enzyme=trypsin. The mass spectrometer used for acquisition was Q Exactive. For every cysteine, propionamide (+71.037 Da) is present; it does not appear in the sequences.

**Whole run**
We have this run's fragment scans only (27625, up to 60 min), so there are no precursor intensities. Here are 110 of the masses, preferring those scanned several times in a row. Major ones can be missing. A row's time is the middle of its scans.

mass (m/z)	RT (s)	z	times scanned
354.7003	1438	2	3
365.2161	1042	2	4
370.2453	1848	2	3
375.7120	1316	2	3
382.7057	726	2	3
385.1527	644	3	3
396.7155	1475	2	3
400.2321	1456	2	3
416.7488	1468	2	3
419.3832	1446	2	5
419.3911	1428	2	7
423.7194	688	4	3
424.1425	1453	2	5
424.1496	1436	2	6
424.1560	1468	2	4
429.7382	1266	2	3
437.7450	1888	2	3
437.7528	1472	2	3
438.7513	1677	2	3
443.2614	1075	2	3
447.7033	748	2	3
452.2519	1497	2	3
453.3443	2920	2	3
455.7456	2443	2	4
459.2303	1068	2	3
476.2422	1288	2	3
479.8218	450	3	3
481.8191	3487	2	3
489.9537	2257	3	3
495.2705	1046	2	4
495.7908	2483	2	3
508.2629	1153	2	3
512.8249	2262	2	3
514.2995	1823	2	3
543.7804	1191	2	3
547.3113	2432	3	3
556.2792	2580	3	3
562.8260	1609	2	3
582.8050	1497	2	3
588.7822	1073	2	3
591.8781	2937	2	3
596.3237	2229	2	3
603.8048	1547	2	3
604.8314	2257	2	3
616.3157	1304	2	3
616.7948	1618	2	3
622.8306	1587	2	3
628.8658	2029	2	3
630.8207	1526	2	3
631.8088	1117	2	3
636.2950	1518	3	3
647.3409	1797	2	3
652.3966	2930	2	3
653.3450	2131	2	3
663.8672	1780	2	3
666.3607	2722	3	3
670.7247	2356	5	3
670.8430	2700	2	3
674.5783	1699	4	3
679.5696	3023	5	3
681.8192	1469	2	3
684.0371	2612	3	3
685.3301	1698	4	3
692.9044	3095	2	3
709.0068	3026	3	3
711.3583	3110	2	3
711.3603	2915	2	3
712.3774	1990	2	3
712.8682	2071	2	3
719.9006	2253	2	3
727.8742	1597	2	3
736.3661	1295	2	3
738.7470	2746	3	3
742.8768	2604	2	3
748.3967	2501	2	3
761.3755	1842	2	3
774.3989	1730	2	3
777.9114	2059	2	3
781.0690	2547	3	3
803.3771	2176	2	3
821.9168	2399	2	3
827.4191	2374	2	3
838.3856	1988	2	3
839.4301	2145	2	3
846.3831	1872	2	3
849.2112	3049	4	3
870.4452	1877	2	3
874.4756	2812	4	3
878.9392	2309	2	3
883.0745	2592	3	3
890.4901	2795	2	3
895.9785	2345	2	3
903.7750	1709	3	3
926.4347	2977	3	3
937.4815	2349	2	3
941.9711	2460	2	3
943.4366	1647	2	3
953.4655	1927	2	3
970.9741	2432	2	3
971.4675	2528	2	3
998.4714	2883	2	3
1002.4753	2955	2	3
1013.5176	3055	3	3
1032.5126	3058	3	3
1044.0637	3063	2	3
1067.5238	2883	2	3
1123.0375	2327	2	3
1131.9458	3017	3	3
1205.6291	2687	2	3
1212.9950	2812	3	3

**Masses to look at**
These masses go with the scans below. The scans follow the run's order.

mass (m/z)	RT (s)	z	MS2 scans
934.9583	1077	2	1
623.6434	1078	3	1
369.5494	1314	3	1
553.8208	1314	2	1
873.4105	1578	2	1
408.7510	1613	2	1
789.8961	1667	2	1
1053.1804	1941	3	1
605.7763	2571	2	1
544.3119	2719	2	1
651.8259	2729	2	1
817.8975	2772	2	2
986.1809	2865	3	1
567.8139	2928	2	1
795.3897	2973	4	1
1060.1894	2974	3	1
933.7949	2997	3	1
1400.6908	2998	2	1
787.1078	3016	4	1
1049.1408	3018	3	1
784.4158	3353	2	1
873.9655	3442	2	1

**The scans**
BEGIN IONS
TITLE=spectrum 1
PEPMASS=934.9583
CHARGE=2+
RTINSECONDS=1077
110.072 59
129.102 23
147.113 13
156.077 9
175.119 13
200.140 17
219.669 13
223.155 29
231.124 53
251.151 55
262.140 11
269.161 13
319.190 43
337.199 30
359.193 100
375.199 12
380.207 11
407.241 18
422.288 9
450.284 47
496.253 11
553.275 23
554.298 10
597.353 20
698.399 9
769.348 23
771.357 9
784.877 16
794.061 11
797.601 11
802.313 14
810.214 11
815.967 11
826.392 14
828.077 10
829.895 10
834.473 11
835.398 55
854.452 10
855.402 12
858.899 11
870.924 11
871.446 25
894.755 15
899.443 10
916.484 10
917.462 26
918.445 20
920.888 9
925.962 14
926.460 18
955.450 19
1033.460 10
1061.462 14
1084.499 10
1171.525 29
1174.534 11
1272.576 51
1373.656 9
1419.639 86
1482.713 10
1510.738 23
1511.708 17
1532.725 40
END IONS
Proposed sequence: AKHLFTSESVSEGHPDK
Probability correct: 0.99
Peaks accounted for: 110.072 = imm(H), 129.102 = y1-H2O, 147.113 = y1, 200.140 = b2, 223.155 = int. HL-CO, 251.151 = int. HL, 262.140 = y2, 319.190 = b3-H2O, 337.199 = b3, 359.193 = y3, 422.288 = a4, 450.284 = b4, 496.253 = y4, 553.275 = y5, 597.353 = b5, 698.399 = b6, 769.348 = y7, 826.392 = y15-H2O++, 835.398 = y15++, 899.443 = y16++, 925.962 = precursor-H2O++, 926.460 = precursor-H2O++ iso1, 955.450 = y9, 1084.499 = y10, 1171.525 = y11, 1272.576 = y12, 1419.639 = y13, 1510.738 = b14, 1532.725 = y14

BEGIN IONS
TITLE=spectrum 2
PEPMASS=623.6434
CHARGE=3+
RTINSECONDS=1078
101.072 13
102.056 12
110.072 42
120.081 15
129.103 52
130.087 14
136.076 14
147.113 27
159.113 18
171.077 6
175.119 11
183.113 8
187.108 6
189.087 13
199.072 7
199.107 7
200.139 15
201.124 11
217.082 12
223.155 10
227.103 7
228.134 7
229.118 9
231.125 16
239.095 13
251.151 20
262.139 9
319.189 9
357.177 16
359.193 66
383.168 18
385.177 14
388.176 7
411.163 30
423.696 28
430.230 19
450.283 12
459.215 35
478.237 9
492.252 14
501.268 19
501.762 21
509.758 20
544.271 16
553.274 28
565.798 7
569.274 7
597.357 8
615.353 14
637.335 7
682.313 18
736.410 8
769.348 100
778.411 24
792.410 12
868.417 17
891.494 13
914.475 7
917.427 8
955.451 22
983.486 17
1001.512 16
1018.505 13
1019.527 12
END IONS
Same neutral mass as scan 1, in a different charge state and at about the same time. Shared peaks include scan 1's b4, b5, y1, y2, y3, y5, y7 and y9.
Proposed sequence: AKHLFTSESVSEGHPDK
Probability correct: 0.99
Peaks accounted for: 102.056 = imm(E), 110.072 = imm(H), 120.081 = imm(F), 129.103 = y1-H2O, 130.087 = y1-NH3, 147.113 = y1, 159.113 = int. SV-CO, 171.077 = int. TS-H2O, 183.113 = b2-NH3, 187.108 = int. SV, 189.087 = int. TS, 199.072 = int. SE-H2O, 200.139 = b2, 217.082 = int. SE, 223.155 = int. HL-CO, 251.151 = int. HL, 262.139 = y2, 319.189 = b3-H2O, 359.193 = y3, 385.177 = y7++, 411.163 = int. SEGH, 450.283 = b4, 492.252 = b9-H2O++, 553.274 = y5, 597.357 = b5, 682.313 = y6, 769.348 = y7, 868.417 = y8, 914.475 = b8, 955.451 = y9, 1001.512 = b9

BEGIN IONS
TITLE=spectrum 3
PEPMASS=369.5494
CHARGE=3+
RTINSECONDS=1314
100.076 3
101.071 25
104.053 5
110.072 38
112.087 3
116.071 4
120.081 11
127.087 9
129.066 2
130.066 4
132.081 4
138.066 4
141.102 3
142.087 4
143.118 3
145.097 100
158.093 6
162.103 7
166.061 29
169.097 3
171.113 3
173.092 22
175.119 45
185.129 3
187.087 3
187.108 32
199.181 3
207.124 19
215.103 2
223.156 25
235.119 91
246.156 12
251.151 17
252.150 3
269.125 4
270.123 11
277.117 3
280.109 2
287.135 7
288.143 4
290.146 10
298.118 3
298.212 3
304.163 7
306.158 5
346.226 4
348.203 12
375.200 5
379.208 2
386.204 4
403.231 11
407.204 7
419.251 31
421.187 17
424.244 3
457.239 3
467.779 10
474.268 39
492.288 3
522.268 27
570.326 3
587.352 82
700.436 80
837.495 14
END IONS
Proposed sequence: TAPHIIAVER
Probability correct: 0.99
Peaks accounted for: 110.072 = imm(H), 112.087 = imm(R-NH3), 141.102 = int. AP-CO, 143.118 = int. AV-CO, 145.097 = a2, 158.093 = y1-NH3, 169.097 = int. AP, 171.113 = int. AV, 173.092 = b2, 175.119 = y1, 185.129 = int. IA, 207.124 = int. PH-CO, 223.156 = int. HI-CO, 235.119 = int. PH, 251.151 = int. HI, 287.135 = y2-NH3, 298.212 = int. IIA, 304.163 = y2, 306.158 = int. APH, 348.203 = int. PHI, 379.208 = a4, 386.204 = y3-NH3, 403.231 = y3, 407.204 = b4, 419.251 = y7++, 457.239 = y4-NH3, 467.779 = y8++, 474.268 = y4, 570.326 = y5-NH3, 587.352 = y5, 700.436 = y6, 837.495 = y7

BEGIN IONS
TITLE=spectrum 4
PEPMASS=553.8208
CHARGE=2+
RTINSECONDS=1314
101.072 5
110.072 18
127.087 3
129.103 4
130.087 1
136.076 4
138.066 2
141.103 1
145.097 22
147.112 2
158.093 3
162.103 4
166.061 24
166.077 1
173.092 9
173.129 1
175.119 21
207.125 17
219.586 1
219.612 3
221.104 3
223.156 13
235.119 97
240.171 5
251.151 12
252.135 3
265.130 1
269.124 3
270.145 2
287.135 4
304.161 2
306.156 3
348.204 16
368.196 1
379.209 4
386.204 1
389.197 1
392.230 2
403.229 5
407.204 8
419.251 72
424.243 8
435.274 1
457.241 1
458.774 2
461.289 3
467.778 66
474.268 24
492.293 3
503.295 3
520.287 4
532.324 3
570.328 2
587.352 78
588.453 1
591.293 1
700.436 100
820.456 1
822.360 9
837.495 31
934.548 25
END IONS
Same neutral mass as scan 3, at another charge and at about the same time. The peaks in common include that scan's y2, y3, y4, y5, y6, y7, y7++ and y8++.
Proposed sequence: TAPHIIAVER
Probability correct: 0.99
Peaks accounted for: 110.072 = imm(H), 145.097 = a2, 158.093 = y1-NH3, 173.092 = b2, 175.119 = y1, 207.125 = int. PH-CO, 223.156 = int. HI-CO, 235.119 = int. PH, 251.151 = int. HI, 252.135 = b3-H2O, 270.145 = b3, 287.135 = y2-NH3, 304.161 = y2, 306.156 = int. APH, 348.204 = int. PHI, 379.209 = a4, 386.204 = y3-NH3, 389.197 = b4-H2O, 403.229 = y3, 407.204 = b4, 419.251 = y7++, 435.274 = int. HIIA, 457.241 = y4-NH3, 458.774 = y8-H2O++, 461.289 = int. PHII, 467.778 = y8++, 474.268 = y4, 492.293 = a5, 503.295 = y9++, 520.287 = b5, 532.324 = int. PHIIA, 570.328 = y5-NH3, 587.352 = y5, 700.436 = y6, 837.495 = y7, 934.548 = y8

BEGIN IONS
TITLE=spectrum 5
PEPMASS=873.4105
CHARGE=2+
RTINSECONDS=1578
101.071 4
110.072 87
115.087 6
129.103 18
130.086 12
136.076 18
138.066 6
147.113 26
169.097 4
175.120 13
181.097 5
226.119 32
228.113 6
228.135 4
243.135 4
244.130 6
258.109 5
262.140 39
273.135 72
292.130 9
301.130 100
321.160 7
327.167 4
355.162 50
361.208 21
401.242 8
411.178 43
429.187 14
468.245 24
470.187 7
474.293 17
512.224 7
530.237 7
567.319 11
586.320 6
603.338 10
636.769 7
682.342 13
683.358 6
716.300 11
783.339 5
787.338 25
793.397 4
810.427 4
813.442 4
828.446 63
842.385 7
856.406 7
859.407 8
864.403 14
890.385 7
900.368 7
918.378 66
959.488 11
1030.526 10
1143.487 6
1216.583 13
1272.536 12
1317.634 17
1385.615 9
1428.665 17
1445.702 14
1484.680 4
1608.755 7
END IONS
Proposed sequence: HYQTGEAMPQELVDK
Probability correct: 0.99
Peaks accounted for: 101.071 = imm(Q), 110.072 = imm(H), 129.103 = y1-H2O, 130.086 = y1-NH3, 136.076 = imm(Y), 147.113 = y1, 226.119 = int. PQ, 243.135 = int. EL, 244.130 = y2-H2O, 258.109 = int. QE, 262.140 = y2, 273.135 = a2, 292.130 = int. YQ, 301.130 = b2, 355.162 = int. PQE, 361.208 = y3, 411.178 = b3-H2O, 429.187 = b3, 468.245 = int. PQEL, 474.293 = y4, 512.224 = b4-H2O, 530.237 = b4, 603.338 = y5, 636.769 = b11++, 682.342 = int. PQELVD, 716.300 = b6, 787.338 = b7, 828.446 = y7, 864.403 = precursor-H2O++, 890.385 = a8, 900.368 = b8-H2O, 918.378 = b8, 959.488 = y8, 1030.526 = y9, 1143.487 = b10, 1216.583 = y11, 1272.536 = b11, 1317.634 = y12, 1385.615 = b12, 1428.665 = y13-NH3, 1445.702 = y13, 1484.680 = b13, 1608.755 = y14

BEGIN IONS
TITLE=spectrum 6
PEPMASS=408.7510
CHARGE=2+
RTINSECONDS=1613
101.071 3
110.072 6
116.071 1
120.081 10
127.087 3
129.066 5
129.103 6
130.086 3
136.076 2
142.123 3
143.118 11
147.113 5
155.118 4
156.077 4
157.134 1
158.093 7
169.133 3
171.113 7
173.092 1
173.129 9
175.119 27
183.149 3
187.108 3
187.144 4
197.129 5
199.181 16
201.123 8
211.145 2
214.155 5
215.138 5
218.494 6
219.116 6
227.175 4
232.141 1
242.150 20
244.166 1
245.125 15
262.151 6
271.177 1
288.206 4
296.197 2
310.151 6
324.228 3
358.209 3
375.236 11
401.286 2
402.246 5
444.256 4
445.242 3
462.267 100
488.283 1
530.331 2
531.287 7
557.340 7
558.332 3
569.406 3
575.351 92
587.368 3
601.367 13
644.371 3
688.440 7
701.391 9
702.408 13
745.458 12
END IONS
Proposed sequence: AGIISISR
Probability correct: 0.99
Peaks accounted for: 101.071 = a2, 129.066 = b2, 143.118 = int. GI-CO, 158.093 = y1-NH3, 171.113 = int. GI, 173.129 = int. IS-CO, 175.119 = y1, 199.181 = int. II-CO, 201.123 = int. IS, 214.155 = a3, 227.175 = int. II, 242.150 = b3, 245.125 = y2-NH3, 262.151 = y2, 358.209 = y3-NH3, 375.236 = y3, 444.256 = y4-H2O, 445.242 = y4-NH3, 462.267 = y4, 557.340 = y5-H2O, 575.351 = y5, 688.440 = y6, 745.458 = y7

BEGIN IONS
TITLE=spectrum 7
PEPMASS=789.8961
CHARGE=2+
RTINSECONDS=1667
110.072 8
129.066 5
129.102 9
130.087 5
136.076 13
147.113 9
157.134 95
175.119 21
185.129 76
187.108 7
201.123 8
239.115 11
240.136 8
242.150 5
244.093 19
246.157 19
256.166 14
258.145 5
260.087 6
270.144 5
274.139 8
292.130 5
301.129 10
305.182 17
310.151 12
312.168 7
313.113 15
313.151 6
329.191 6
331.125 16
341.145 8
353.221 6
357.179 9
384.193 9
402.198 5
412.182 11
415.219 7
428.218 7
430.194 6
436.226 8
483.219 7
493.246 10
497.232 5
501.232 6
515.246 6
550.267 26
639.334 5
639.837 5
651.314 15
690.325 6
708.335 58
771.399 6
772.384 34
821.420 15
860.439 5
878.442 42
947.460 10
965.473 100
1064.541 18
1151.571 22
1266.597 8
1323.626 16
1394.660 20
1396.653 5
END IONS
Proposed sequence: AIAGDSVSGLGTGGMGTK
Probability correct: 0.99
Peaks accounted for: 129.066 = int. AG, 129.102 = y1-H2O, 130.087 = y1-NH3, 147.113 = y1, 157.134 = a2, 185.129 = b2, 187.108 = int. SV, 240.136 = int. SGL-H2O, 242.150 = int. IAG, 244.093 = int. AGD, 256.166 = b3, 258.145 = int. SGL, 260.087 = int. GDS, 274.139 = int. SVS, 305.182 = y3, 331.125 = int. AGDS, 357.179 = int. IAGD, 428.218 = b5, 436.226 = y4, 493.246 = y5, 497.232 = b6-H2O, 515.246 = b6, 550.267 = y6, 651.314 = y7, 690.325 = y8-H2O, 708.335 = y8, 821.420 = y9, 860.439 = y10-H2O, 878.442 = y10, 947.460 = y11-H2O, 965.473 = y11, 1064.541 = y12, 1151.571 = y13, 1266.597 = y14, 1323.626 = y15, 1394.660 = y16

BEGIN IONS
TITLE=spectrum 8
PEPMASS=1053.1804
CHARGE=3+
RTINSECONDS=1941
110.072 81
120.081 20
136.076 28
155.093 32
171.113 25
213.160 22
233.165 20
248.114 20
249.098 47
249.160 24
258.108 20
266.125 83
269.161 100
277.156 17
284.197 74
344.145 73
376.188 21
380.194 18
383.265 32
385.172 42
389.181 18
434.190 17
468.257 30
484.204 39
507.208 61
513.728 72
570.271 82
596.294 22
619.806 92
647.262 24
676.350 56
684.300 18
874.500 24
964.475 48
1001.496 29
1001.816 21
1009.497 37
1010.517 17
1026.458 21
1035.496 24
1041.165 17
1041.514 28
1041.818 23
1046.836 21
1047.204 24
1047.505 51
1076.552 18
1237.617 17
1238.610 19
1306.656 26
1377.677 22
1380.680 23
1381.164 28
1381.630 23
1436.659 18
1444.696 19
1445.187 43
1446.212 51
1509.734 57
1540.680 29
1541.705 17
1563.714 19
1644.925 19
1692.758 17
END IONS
Proposed sequence: none found

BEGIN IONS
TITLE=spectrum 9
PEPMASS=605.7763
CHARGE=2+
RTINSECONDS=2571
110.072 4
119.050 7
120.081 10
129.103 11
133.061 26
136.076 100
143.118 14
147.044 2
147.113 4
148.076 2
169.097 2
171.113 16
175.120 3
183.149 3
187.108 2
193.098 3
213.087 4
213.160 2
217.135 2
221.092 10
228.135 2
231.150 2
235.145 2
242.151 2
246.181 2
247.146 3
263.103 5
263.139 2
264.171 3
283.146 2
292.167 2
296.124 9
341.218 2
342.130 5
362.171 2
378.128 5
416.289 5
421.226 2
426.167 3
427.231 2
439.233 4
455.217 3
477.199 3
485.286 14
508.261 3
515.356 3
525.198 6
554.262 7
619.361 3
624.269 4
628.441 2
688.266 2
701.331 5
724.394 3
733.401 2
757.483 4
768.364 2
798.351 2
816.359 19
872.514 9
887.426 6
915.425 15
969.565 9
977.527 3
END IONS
Proposed sequence: KYFDFDVYGG
Probability correct: 0.99
Peaks accounted for: 120.081 = imm(F), 133.061 = y2, 136.076 = imm(Y), 193.098 = int. YG-CO, 221.092 = int. YG, 235.145 = int. VY-CO, 263.103 = int. FD, 263.139 = int. VY, 264.171 = a2, 292.167 = b2, 296.124 = y3, 362.171 = int. FDV, 378.128 = int. DFD, 421.226 = b3-H2O, 426.167 = int. YFD, 439.233 = b3, 477.199 = int. DFDV, 525.198 = int. FDFD, 554.262 = b4, 701.331 = b5, 798.351 = b6-H2O, 816.359 = b6, 887.426 = a7, 915.425 = b7
Probable second peptide in the scan: GLAPDEIVGLVK/2 at m/z 605.86, with 147.113 = y1, 171.113 = b2, 242.151 = b3, 246.181 = y2, 416.289 = y4, 515.356 = y5, 628.441 = y6, 757.483 = y7, 872.514 = y8, 969.565 = y9

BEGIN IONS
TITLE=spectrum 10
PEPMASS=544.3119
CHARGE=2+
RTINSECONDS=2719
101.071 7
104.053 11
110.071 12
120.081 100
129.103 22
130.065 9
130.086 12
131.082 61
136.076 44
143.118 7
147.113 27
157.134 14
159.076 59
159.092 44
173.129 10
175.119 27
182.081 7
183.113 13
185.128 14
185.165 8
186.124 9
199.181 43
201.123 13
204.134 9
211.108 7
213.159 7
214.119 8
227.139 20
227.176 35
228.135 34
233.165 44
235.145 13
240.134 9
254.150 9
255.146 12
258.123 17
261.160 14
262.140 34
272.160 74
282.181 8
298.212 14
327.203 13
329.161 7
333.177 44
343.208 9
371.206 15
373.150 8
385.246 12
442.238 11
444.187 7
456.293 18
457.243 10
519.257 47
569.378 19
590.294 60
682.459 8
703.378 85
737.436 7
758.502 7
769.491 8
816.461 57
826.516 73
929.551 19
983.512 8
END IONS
Proposed sequence: SALLLAWADK
Probability correct: 0.99
Peaks accounted for: 129.103 = y1-H2O, 130.086 = y1-NH3, 131.082 = a2, 147.113 = y1, 157.134 = int. AL-CO, 159.076 = b2, 159.092 = imm(W), 185.128 = int. AL, 199.181 = int. LL-CO, 227.176 = int. LL, 254.150 = b3-H2O, 258.123 = int. AW, 262.140 = y2, 272.160 = b3, 298.212 = int. ALL, 329.161 = int. AWA, 333.177 = y3, 371.206 = int. LAW, 373.150 = int. WAD, 385.246 = b4, 444.187 = int. AWAD, 519.257 = y4, 590.294 = y5, 703.378 = y6, 737.436 = b7-H2O, 816.461 = y7, 929.551 = y8

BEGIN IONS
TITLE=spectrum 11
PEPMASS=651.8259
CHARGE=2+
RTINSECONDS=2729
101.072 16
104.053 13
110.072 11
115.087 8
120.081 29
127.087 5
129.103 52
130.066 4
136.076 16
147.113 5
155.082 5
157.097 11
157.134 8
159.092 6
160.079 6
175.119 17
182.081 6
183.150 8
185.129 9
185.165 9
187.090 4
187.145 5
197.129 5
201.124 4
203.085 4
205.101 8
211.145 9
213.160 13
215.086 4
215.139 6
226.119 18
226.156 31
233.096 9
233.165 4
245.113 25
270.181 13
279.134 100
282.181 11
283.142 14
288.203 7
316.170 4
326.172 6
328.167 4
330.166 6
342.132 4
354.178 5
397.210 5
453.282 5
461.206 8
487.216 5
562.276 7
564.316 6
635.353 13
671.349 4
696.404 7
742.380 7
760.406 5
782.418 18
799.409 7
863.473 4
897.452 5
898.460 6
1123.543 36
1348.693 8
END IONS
Proposed sequence: MTIDPLAGPQPY
Probability correct: 0.99
Peaks accounted for: 101.072 = imm(Q), 104.053 = imm(M), 136.076 = imm(Y), 182.081 = y1, 205.101 = a2, 215.086 = b2-H2O, 226.119 = int. AGP, 233.096 = b2, 279.134 = y2, 282.181 = int. PLA, 283.142 = int. GPQ, 326.172 = int. IDP, 328.167 = b3-H2O, 330.166 = int. TID, 354.178 = int. AGPQ, 397.210 = int. DPLA, 461.206 = b4, 487.216 = y4-NH3, 564.316 = int. PLAGPQ, 671.349 = b6, 742.380 = b7, 799.409 = b8

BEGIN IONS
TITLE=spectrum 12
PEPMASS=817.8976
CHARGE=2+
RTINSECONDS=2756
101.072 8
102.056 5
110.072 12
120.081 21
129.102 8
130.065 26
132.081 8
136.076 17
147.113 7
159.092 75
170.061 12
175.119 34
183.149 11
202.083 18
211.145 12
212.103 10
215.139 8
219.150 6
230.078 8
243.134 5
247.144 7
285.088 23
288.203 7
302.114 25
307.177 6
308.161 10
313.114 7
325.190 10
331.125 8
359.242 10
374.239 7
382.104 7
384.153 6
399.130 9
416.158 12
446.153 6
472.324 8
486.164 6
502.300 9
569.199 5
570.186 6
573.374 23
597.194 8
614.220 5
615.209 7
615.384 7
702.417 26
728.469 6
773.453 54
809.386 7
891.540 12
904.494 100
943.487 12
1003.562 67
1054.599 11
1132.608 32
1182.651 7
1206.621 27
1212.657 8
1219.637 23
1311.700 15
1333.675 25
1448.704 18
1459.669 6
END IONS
Proposed sequence: WDNSEVMAETLALR
Probability correct: 0.99
Peaks accounted for: 102.056 = imm(E), 159.092 = imm(W), 175.119 = y1, 202.083 = int. NS, 215.139 = int. TL, 230.078 = int. DN, 288.203 = y2, 302.114 = b2, 313.114 = int. NSE-H2O, 331.125 = int. NSE, 359.242 = y3, 399.130 = b3-NH3, 416.158 = b3, 446.153 = int. DNSE, 472.324 = y4, 486.164 = b4-NH3, 573.374 = y5, 614.220 = b5-H2O, 615.209 = b5-NH3, 702.417 = y6, 773.453 = y7, 809.386 = precursor-NH3++, 904.494 = y8, 1003.562 = y9, 1132.608 = y10, 1219.637 = y11, 1333.675 = y12, 1448.704 = y13

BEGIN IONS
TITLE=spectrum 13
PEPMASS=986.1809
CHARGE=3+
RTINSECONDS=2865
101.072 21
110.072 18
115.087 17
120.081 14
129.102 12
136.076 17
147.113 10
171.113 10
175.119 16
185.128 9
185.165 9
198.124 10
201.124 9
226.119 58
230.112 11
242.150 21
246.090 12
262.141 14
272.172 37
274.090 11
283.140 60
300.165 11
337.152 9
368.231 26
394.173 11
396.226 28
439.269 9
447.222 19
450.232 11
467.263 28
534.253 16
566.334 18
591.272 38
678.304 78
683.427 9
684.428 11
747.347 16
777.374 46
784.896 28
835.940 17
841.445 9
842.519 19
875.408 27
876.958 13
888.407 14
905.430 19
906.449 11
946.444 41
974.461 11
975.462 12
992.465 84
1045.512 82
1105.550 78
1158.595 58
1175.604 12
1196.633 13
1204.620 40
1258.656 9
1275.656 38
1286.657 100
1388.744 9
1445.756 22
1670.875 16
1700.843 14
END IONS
Proposed sequence: LADYFHQAVIQPQGLAVLSQVSGSGQDK
Probability correct: 0.99
Peaks accounted for: 101.072 = imm(Q), 110.072 = imm(H), 120.081 = imm(F), 129.102 = y1-H2O, 136.076 = imm(Y), 147.113 = y1, 171.113 = int. AV, 185.128 = b2, 198.124 = int. QP-CO, 201.124 = int. LS, 226.119 = int. QP, 242.150 = int. IQ, 262.141 = y2, 283.140 = int. PQG, 396.226 = int. PQGL, 447.222 = y4, 467.263 = int. IQPQ, 534.253 = y5, 566.334 = int. PQGLAV, 591.272 = y6, 678.304 = y7, 747.347 = b6, 777.374 = y8, 784.896 = b14++, 835.940 = y17++, 841.445 = b15++, 875.408 = b7, 876.958 = b16++, 888.407 = y9-NH3, 905.430 = y9, 946.444 = b8, 974.461 = y10-H2O, 975.462 = y10-H2O iso1, 992.465 = y10, 1045.512 = b9, 1105.550 = y11, 1158.595 = b10, 1204.620 = y12, 1258.656 = a11, 1275.656 = y13, 1286.657 = b11, 1388.744 = y14, 1445.756 = y15, 1670.875 = y17

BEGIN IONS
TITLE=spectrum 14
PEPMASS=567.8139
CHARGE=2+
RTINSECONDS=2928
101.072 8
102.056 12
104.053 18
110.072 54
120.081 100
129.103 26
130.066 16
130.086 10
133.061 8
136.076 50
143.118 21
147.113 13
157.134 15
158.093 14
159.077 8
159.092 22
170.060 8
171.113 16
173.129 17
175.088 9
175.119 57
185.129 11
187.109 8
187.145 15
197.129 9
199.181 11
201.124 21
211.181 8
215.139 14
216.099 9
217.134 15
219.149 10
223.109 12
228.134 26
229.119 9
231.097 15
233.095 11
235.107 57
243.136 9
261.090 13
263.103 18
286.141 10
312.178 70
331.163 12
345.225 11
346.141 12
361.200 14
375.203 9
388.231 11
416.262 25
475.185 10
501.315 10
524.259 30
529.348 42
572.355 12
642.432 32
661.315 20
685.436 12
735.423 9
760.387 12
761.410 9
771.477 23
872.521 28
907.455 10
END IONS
Proposed sequence: DFTEIIAAVR
Probability correct: 0.99
Peaks accounted for: 102.056 = imm(E), 120.081 = imm(F), 158.093 = y1-NH3, 175.119 = y1, 235.107 = a2, 263.103 = b2, 345.225 = y3, 346.141 = b3-H2O, 416.262 = y4, 475.185 = b4-H2O, 529.348 = y5, 642.432 = y6, 771.477 = y7, 872.521 = y8

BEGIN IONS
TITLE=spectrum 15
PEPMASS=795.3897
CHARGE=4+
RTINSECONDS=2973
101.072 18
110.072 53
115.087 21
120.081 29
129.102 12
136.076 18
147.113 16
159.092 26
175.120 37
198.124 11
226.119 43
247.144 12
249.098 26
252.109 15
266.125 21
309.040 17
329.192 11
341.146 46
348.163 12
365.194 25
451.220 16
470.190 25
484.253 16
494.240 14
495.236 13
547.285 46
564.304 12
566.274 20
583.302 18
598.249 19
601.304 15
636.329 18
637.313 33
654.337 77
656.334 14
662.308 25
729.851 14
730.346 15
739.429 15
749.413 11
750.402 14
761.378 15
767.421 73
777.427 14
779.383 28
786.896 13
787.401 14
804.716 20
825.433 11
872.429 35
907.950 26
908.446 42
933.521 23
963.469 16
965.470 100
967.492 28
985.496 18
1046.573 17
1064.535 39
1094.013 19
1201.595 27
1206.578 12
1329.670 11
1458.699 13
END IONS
Proposed sequence: QHVFAALPQDEQAWVEQHVGFVDSAVDR
Probability correct: 0.99
Peaks accounted for: 101.072 = a1, 110.072 = imm(H), 120.081 = imm(F), 159.092 = imm(W), 175.120 = y1, 198.124 = int. PQ-CO, 226.119 = int. PQ, 247.144 = int. VF, 249.098 = b2-NH3, 266.125 = b2, 341.146 = int. PQD, 348.163 = b3-NH3, 365.194 = b3, 470.190 = int. PQDE, 494.240 = int. VEQH, 495.236 = b4-NH3, 547.285 = y5, 566.274 = b5-NH3, 583.302 = b5, 598.249 = int. PQDEQ, 601.304 = y11++, 636.329 = b6-H2O, 637.313 = b6-NH3, 654.337 = b6, 656.334 = y12-H2O++, 662.308 = y6, 729.851 = y13++, 739.429 = a7, 749.413 = b7-H2O, 750.402 = b7-NH3, 761.378 = y7, 767.421 = b7, 779.383 = y14++, 804.716 = y21+++, 872.429 = y15++, 907.950 = y16++, 908.446 = y8, 963.469 = y17-NH3++, 965.470 = y9, 1064.535 = y10, 1094.013 = y19++, 1201.595 = y11, 1206.578 = y21++, 1329.670 = y12, 1458.699 = y13

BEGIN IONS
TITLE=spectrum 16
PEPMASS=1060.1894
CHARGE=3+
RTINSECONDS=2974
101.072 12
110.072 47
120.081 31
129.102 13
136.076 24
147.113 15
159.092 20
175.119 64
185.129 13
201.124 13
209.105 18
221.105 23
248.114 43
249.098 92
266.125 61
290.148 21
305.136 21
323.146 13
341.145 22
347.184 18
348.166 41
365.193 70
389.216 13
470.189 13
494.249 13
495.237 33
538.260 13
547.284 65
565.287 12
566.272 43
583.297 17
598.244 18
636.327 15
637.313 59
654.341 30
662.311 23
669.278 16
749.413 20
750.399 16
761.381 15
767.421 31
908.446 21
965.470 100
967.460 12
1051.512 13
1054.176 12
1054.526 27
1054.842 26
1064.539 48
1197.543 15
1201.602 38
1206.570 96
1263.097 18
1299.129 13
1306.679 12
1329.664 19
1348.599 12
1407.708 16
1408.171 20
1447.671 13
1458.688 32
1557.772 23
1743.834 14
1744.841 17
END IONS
Same neutral mass as scan 15, at another charge and at about the same time. Recurring here: scan 15's y7, y8, y9, y10, y11, y12, y13 and y21++.
Proposed sequence: QHVFAALPQDEQAWVEQHVGFVDSAVDR
Probability correct: 0.99
Peaks accounted for: 101.072 = a1, 110.072 = imm(H), 120.081 = imm(F), 159.092 = imm(W), 175.119 = y1, 185.129 = int. AL, 248.114 = b2-H2O, 249.098 = b2-NH3, 266.125 = b2, 290.148 = y2, 323.146 = y6-NH3++, 341.145 = int. PQD, 347.184 = b3-H2O, 348.166 = b3-NH3, 365.193 = b3, 389.216 = y3, 470.189 = int. PQDE, 494.249 = b4-H2O, 495.237 = b4-NH3, 547.284 = y5, 565.287 = b5-H2O, 566.272 = b5-NH3, 583.297 = b5, 598.244 = int. PQDEQ, 636.327 = b6-H2O, 637.313 = b6-NH3, 654.341 = b6, 662.311 = y6, 749.413 = b7-H2O, 750.399 = b7-NH3, 761.381 = y7, 767.421 = b7, 908.446 = y8, 965.470 = y9, 1054.176 = precursor-H2O+++, 1054.526 = precursor-NH3+++, 1064.539 = y10, 1197.543 = y21-H2O++, 1201.602 = y11, 1206.570 = y21++, 1263.097 = y22++, 1329.664 = y12, 1458.688 = y13, 1557.772 = y14, 1743.834 = y15, 1744.841 = y15 iso1

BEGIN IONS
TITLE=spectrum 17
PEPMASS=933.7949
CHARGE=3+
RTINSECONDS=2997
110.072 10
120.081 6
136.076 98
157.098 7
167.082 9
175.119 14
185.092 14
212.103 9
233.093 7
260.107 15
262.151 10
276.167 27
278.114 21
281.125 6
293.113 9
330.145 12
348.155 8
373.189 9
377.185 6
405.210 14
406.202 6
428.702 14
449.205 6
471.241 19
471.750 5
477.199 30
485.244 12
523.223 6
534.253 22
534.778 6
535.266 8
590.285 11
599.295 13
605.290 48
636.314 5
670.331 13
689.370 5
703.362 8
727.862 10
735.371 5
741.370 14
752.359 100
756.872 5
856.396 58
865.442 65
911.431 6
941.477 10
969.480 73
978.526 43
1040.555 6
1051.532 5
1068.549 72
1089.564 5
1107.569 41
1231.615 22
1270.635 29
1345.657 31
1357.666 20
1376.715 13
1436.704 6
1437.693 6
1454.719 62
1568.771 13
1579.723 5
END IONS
Proposed sequence: YGIHQAADIVYNPSYELLFAEETR
Probability correct: 0.99
Peaks accounted for: 110.072 = imm(H), 120.081 = imm(F), 136.076 = imm(Y), 157.098 = int. PS-CO, 167.082 = int. PS-H2O, 175.119 = y1, 185.092 = int. PS, 212.103 = int. NP, 276.167 = y2, 278.114 = int. YN, 293.113 = int. YE, 330.145 = int. PSY-H2O, 348.155 = int. PSY, 377.185 = int. VYN, 405.210 = y3, 428.702 = b8++, 471.241 = b4, 477.199 = int. PSYE, 485.244 = b9++, 534.253 = y4, 534.778 = b10++, 590.285 = int. PSYEL, 599.295 = b5, 605.290 = y5, 670.331 = b6, 727.862 = y12++, 741.370 = b7, 752.359 = y6, 856.396 = b8, 865.442 = y7, 911.431 = b16++, 969.480 = b9, 978.526 = y8, 1040.555 = a10, 1051.532 = b10-NH3, 1068.549 = b10, 1089.564 = y9-H2O, 1107.569 = y9, 1231.615 = b11, 1270.635 = y10, 1345.657 = b12, 1357.666 = y11, 1436.704 = y12-H2O, 1437.693 = y12-NH3, 1454.719 = y12, 1568.771 = y13

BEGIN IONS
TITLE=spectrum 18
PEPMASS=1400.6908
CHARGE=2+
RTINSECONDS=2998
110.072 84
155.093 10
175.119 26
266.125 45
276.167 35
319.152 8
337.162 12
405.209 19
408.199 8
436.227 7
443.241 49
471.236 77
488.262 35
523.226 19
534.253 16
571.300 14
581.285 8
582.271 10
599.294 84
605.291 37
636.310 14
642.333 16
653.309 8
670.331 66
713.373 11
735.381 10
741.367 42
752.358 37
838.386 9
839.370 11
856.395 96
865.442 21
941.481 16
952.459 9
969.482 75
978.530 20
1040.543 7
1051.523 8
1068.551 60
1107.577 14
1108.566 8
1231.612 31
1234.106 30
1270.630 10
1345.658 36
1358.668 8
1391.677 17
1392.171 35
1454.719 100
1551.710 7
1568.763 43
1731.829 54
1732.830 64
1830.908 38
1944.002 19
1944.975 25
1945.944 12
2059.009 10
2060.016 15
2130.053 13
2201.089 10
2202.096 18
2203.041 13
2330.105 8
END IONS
Proposed sequence: YGIHQAADIVYNPSYELLFAEETR isolated at M+1
Probability correct: 0.99
Peaks accounted for: 110.072 = imm(H), 175.119 = y1, 266.125 = int. HQ, 276.167 = y2, 337.162 = int. HQA, 405.209 = y3, 408.199 = int. HQAA, 443.241 = a4, 471.236 = b4, 534.253 = y4, 571.300 = a5, 581.285 = b5-H2O, 582.271 = b5-NH3, 599.294 = b5, 605.291 = y5, 642.333 = a6, 653.309 = b6-NH3, 670.331 = b6, 713.373 = a7, 741.367 = b7, 752.358 = y6, 838.386 = b8-H2O, 839.370 = b8-NH3, 856.395 = b8, 865.442 = y7, 941.481 = a9, 952.459 = b9-NH3, 969.482 = b9, 978.530 = y8, 1051.523 = b10-NH3, 1068.551 = b10, 1107.577 = y9, 1231.612 = b11, 1270.630 = y10, 1345.658 = b12, 1391.677 = precursor-NH3++, 1392.171 = precursor-NH3++ iso1, 1454.719 = y12, 1568.763 = y13, 1731.829 = y14, 1732.830 = y14 iso1, 1830.908 = y15, 1944.002 = y16, 2059.009 = y17, 2060.016 = y17 iso1, 2130.053 = y18, 2201.089 = y19, 2202.096 = y19 iso1

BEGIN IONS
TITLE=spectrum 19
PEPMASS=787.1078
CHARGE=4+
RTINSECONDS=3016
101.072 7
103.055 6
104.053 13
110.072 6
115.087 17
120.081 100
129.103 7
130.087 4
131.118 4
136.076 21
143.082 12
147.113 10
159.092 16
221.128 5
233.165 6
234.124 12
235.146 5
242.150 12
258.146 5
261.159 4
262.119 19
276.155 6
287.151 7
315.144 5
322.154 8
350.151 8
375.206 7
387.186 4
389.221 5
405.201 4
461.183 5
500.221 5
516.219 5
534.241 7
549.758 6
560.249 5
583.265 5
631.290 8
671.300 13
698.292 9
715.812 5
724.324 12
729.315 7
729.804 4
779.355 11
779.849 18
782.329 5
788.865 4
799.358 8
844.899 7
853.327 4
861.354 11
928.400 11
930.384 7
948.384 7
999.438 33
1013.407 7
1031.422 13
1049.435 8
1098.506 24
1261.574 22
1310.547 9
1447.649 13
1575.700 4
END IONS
Proposed sequence: AAMTAHDYSTFNFLQWYVAEQHEEEK
Probability correct: 0.99
Peaks accounted for: 101.072 = imm(Q), 104.053 = imm(M), 110.072 = imm(H), 115.087 = a2, 120.081 = imm(F), 129.103 = y1-H2O, 130.087 = y1-NH3, 136.076 = imm(Y), 143.082 = b2, 147.113 = y1, 159.092 = imm(W), 233.165 = int. FL-CO, 234.124 = int. FN-CO, 242.150 = int. LQ, 258.146 = y2-H2O, 261.159 = int. FL, 262.119 = int. FN, 276.155 = y2, 287.151 = int. QW-CO, 315.144 = int. QW, 322.154 = int. WY-CO, 350.151 = int. WY, 375.206 = int. NFL, 387.186 = y3-H2O, 389.221 = int. FLQ, 405.201 = y3, 500.221 = y8++, 516.219 = b10-H2O++, 534.241 = y4, 549.758 = y9++, 583.265 = b6, 631.290 = y10++, 671.300 = y5, 698.292 = b7, 715.812 = y11-NH3++, 724.324 = y11++, 729.315 = b13++, 779.355 = y12-H2O++, 779.849 = y12-NH3++, 782.329 = y6-NH3, 799.358 = y6, 844.899 = y13++, 861.354 = b8, 928.400 = y7, 930.384 = b9-H2O, 948.384 = b9, 999.438 = y8, 1031.422 = b10-H2O, 1049.435 = b10, 1098.506 = y9, 1261.574 = y10, 1310.547 = b12, 1447.649 = y11, 1575.700 = y12

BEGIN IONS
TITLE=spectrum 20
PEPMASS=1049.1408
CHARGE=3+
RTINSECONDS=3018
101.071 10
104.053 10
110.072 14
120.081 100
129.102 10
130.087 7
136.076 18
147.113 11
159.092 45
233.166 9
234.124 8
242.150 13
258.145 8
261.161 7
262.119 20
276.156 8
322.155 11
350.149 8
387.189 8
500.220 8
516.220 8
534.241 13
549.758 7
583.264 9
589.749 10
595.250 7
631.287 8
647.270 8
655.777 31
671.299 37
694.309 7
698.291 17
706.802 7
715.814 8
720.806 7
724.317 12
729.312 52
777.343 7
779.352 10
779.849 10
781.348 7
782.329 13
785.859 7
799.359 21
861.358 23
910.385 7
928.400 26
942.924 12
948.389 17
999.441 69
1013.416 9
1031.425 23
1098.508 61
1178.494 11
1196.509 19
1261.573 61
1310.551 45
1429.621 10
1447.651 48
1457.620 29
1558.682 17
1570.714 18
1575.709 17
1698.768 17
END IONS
The same neutral mass as scan 19, at another charge and at about the same time. Shared peaks include scan 19's y8, y8++, y9, y9++, y10, y10++, y11 and y12.
Proposed sequence: AAMTAHDYSTFNFLQWYVAEQHEEEK
Probability correct: 0.99
Peaks accounted for: 101.071 = imm(Q), 104.053 = imm(M), 110.072 = imm(H), 120.081 = imm(F), 129.102 = y1-H2O, 130.087 = y1-NH3, 136.076 = imm(Y), 147.113 = y1, 159.092 = imm(W), 233.166 = int. FL-CO, 234.124 = int. FN-CO, 242.150 = int. LQ, 258.145 = y2-H2O, 261.161 = int. FL, 262.119 = int. FN, 276.156 = y2, 322.155 = int. WY-CO, 350.149 = int. WY, 387.189 = y3-H2O, 500.220 = y8++, 534.241 = y4, 549.758 = y9++, 583.264 = b6, 589.749 = b11-H2O++, 631.287 = y10++, 647.270 = b12-NH3++, 655.777 = b12++, 671.299 = y5, 698.291 = b7, 715.814 = y11-NH3++, 720.806 = b13-NH3++, 729.312 = b13++, 777.343 = b14-NH3++, 779.352 = y12-H2O++, 779.849 = y12-NH3++, 781.348 = y6-H2O, 782.329 = y6-NH3, 785.859 = b14++, 799.359 = y6, 861.358 = b8, 910.385 = y7-H2O, 928.400 = y7, 942.924 = b16++, 948.389 = b9, 999.441 = y8, 1031.425 = b10-H2O, 1098.508 = y9, 1178.494 = b11-H2O, 1196.509 = b11, 1261.573 = y10, 1310.551 = b12, 1429.621 = a13, 1447.651 = y11, 1457.620 = b13, 1558.682 = y12-NH3, 1570.714 = b14, 1575.709 = y12, 1698.768 = b15

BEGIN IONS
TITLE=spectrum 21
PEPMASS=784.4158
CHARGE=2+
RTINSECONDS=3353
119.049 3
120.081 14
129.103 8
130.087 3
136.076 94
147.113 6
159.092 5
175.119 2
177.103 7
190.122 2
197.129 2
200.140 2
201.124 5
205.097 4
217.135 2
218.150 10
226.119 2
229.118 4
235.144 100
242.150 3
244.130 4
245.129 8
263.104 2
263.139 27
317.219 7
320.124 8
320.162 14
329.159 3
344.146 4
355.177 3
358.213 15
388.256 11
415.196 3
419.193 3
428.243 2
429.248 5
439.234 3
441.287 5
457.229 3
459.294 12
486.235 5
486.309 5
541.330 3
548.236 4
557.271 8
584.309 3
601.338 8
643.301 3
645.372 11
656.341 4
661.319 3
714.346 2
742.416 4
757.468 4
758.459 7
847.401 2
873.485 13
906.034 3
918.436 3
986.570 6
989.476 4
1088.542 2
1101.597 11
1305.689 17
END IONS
Proposed sequence: YVGFDIDLWAAVAK
Probability correct: 0.99
Peaks accounted for: 120.081 = imm(F), 129.103 = y1-H2O, 130.087 = y1-NH3, 136.076 = imm(Y), 147.113 = y1, 159.092 = imm(W), 177.103 = int. GF-CO, 200.140 = y2-H2O, 201.124 = y2-NH3, 205.097 = int. GF, 218.150 = y2, 229.118 = int. DI, 235.144 = a2, 242.150 = int. AAV, 245.129 = b2-H2O, 263.104 = int. FD, 263.139 = b2, 317.219 = y3, 320.124 = int. GFD, 320.162 = b3, 329.159 = int. WAA, 344.146 = int. DID, 388.256 = y4, 415.196 = int. DLW, 419.193 = int. VGFD, 428.243 = y8-H2O++, 457.229 = int. DIDL, 459.294 = y5, 486.235 = int. DLWA, 645.372 = y6, 758.459 = y7, 873.485 = y8, 986.570 = y9, 1101.597 = y10, 1305.689 = y12

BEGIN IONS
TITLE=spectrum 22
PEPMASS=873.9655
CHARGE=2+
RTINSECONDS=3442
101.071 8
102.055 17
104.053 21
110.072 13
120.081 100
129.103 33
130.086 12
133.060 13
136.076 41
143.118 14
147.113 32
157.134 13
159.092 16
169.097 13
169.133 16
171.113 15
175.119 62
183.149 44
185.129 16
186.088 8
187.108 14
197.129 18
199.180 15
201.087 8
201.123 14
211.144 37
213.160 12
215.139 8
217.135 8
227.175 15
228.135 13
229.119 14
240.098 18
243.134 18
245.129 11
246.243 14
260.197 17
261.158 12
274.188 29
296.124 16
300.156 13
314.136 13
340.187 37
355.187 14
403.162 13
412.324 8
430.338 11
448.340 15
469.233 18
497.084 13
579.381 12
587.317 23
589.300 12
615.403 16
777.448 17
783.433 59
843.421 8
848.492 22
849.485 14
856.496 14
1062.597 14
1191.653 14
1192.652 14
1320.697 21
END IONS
Proposed sequence: DTPLEETLAAFDALIK
Probability correct: 0.90
Peaks accounted for: 102.055 = imm(E), 120.081 = imm(F), 129.103 = y1-H2O, 130.086 = y1-NH3, 147.113 = y1, 260.197 = y2, 296.124 = b3-H2O, 300.156 = int. DAL, 314.136 = b3, 340.187 = int. PLE, 777.448 = y7, 848.492 = y8, 1191.653 = y11, 1192.652 = y11 iso1, 1320.697 = y12

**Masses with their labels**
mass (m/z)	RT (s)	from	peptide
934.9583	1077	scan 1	AKHLFTSESVSEGHPDK
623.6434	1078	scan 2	AKHLFTSESVSEGHPDK
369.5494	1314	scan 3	TAPHIIAVER
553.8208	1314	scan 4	TAPHIIAVER
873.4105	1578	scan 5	HYQTGEAMPQELVDK
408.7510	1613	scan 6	AGIISISR
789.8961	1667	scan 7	AIAGDSVSGLGTGGMGTK
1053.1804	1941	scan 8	no label
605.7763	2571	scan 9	KYFDFDVYGG
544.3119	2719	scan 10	SALLLAWADK
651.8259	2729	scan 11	MTIDPLAGPQPY
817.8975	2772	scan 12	WDNSEVMAETLALR
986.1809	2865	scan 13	LADYFHQAVIQPQGLAVLSQVSGSGQDK
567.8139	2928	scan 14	DFTEIIAAVR
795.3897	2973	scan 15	QHVFAALPQDEQAWVEQHVGFVDSAVDR
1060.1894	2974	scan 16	QHVFAALPQDEQAWVEQHVGFVDSAVDR
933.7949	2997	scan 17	YGIHQAADIVYNPSYELLFAEETR
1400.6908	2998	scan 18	YGIHQAADIVYNPSYELLFAEETR isolated at M+1
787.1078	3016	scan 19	AAMTAHDYSTFNFLQWYVAEQHEEEK
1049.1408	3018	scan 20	AAMTAHDYSTFNFLQWYVAEQHEEEK
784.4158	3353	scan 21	YVGFDIDLWAAVAK
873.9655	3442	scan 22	DTPLEETLAAFDALIK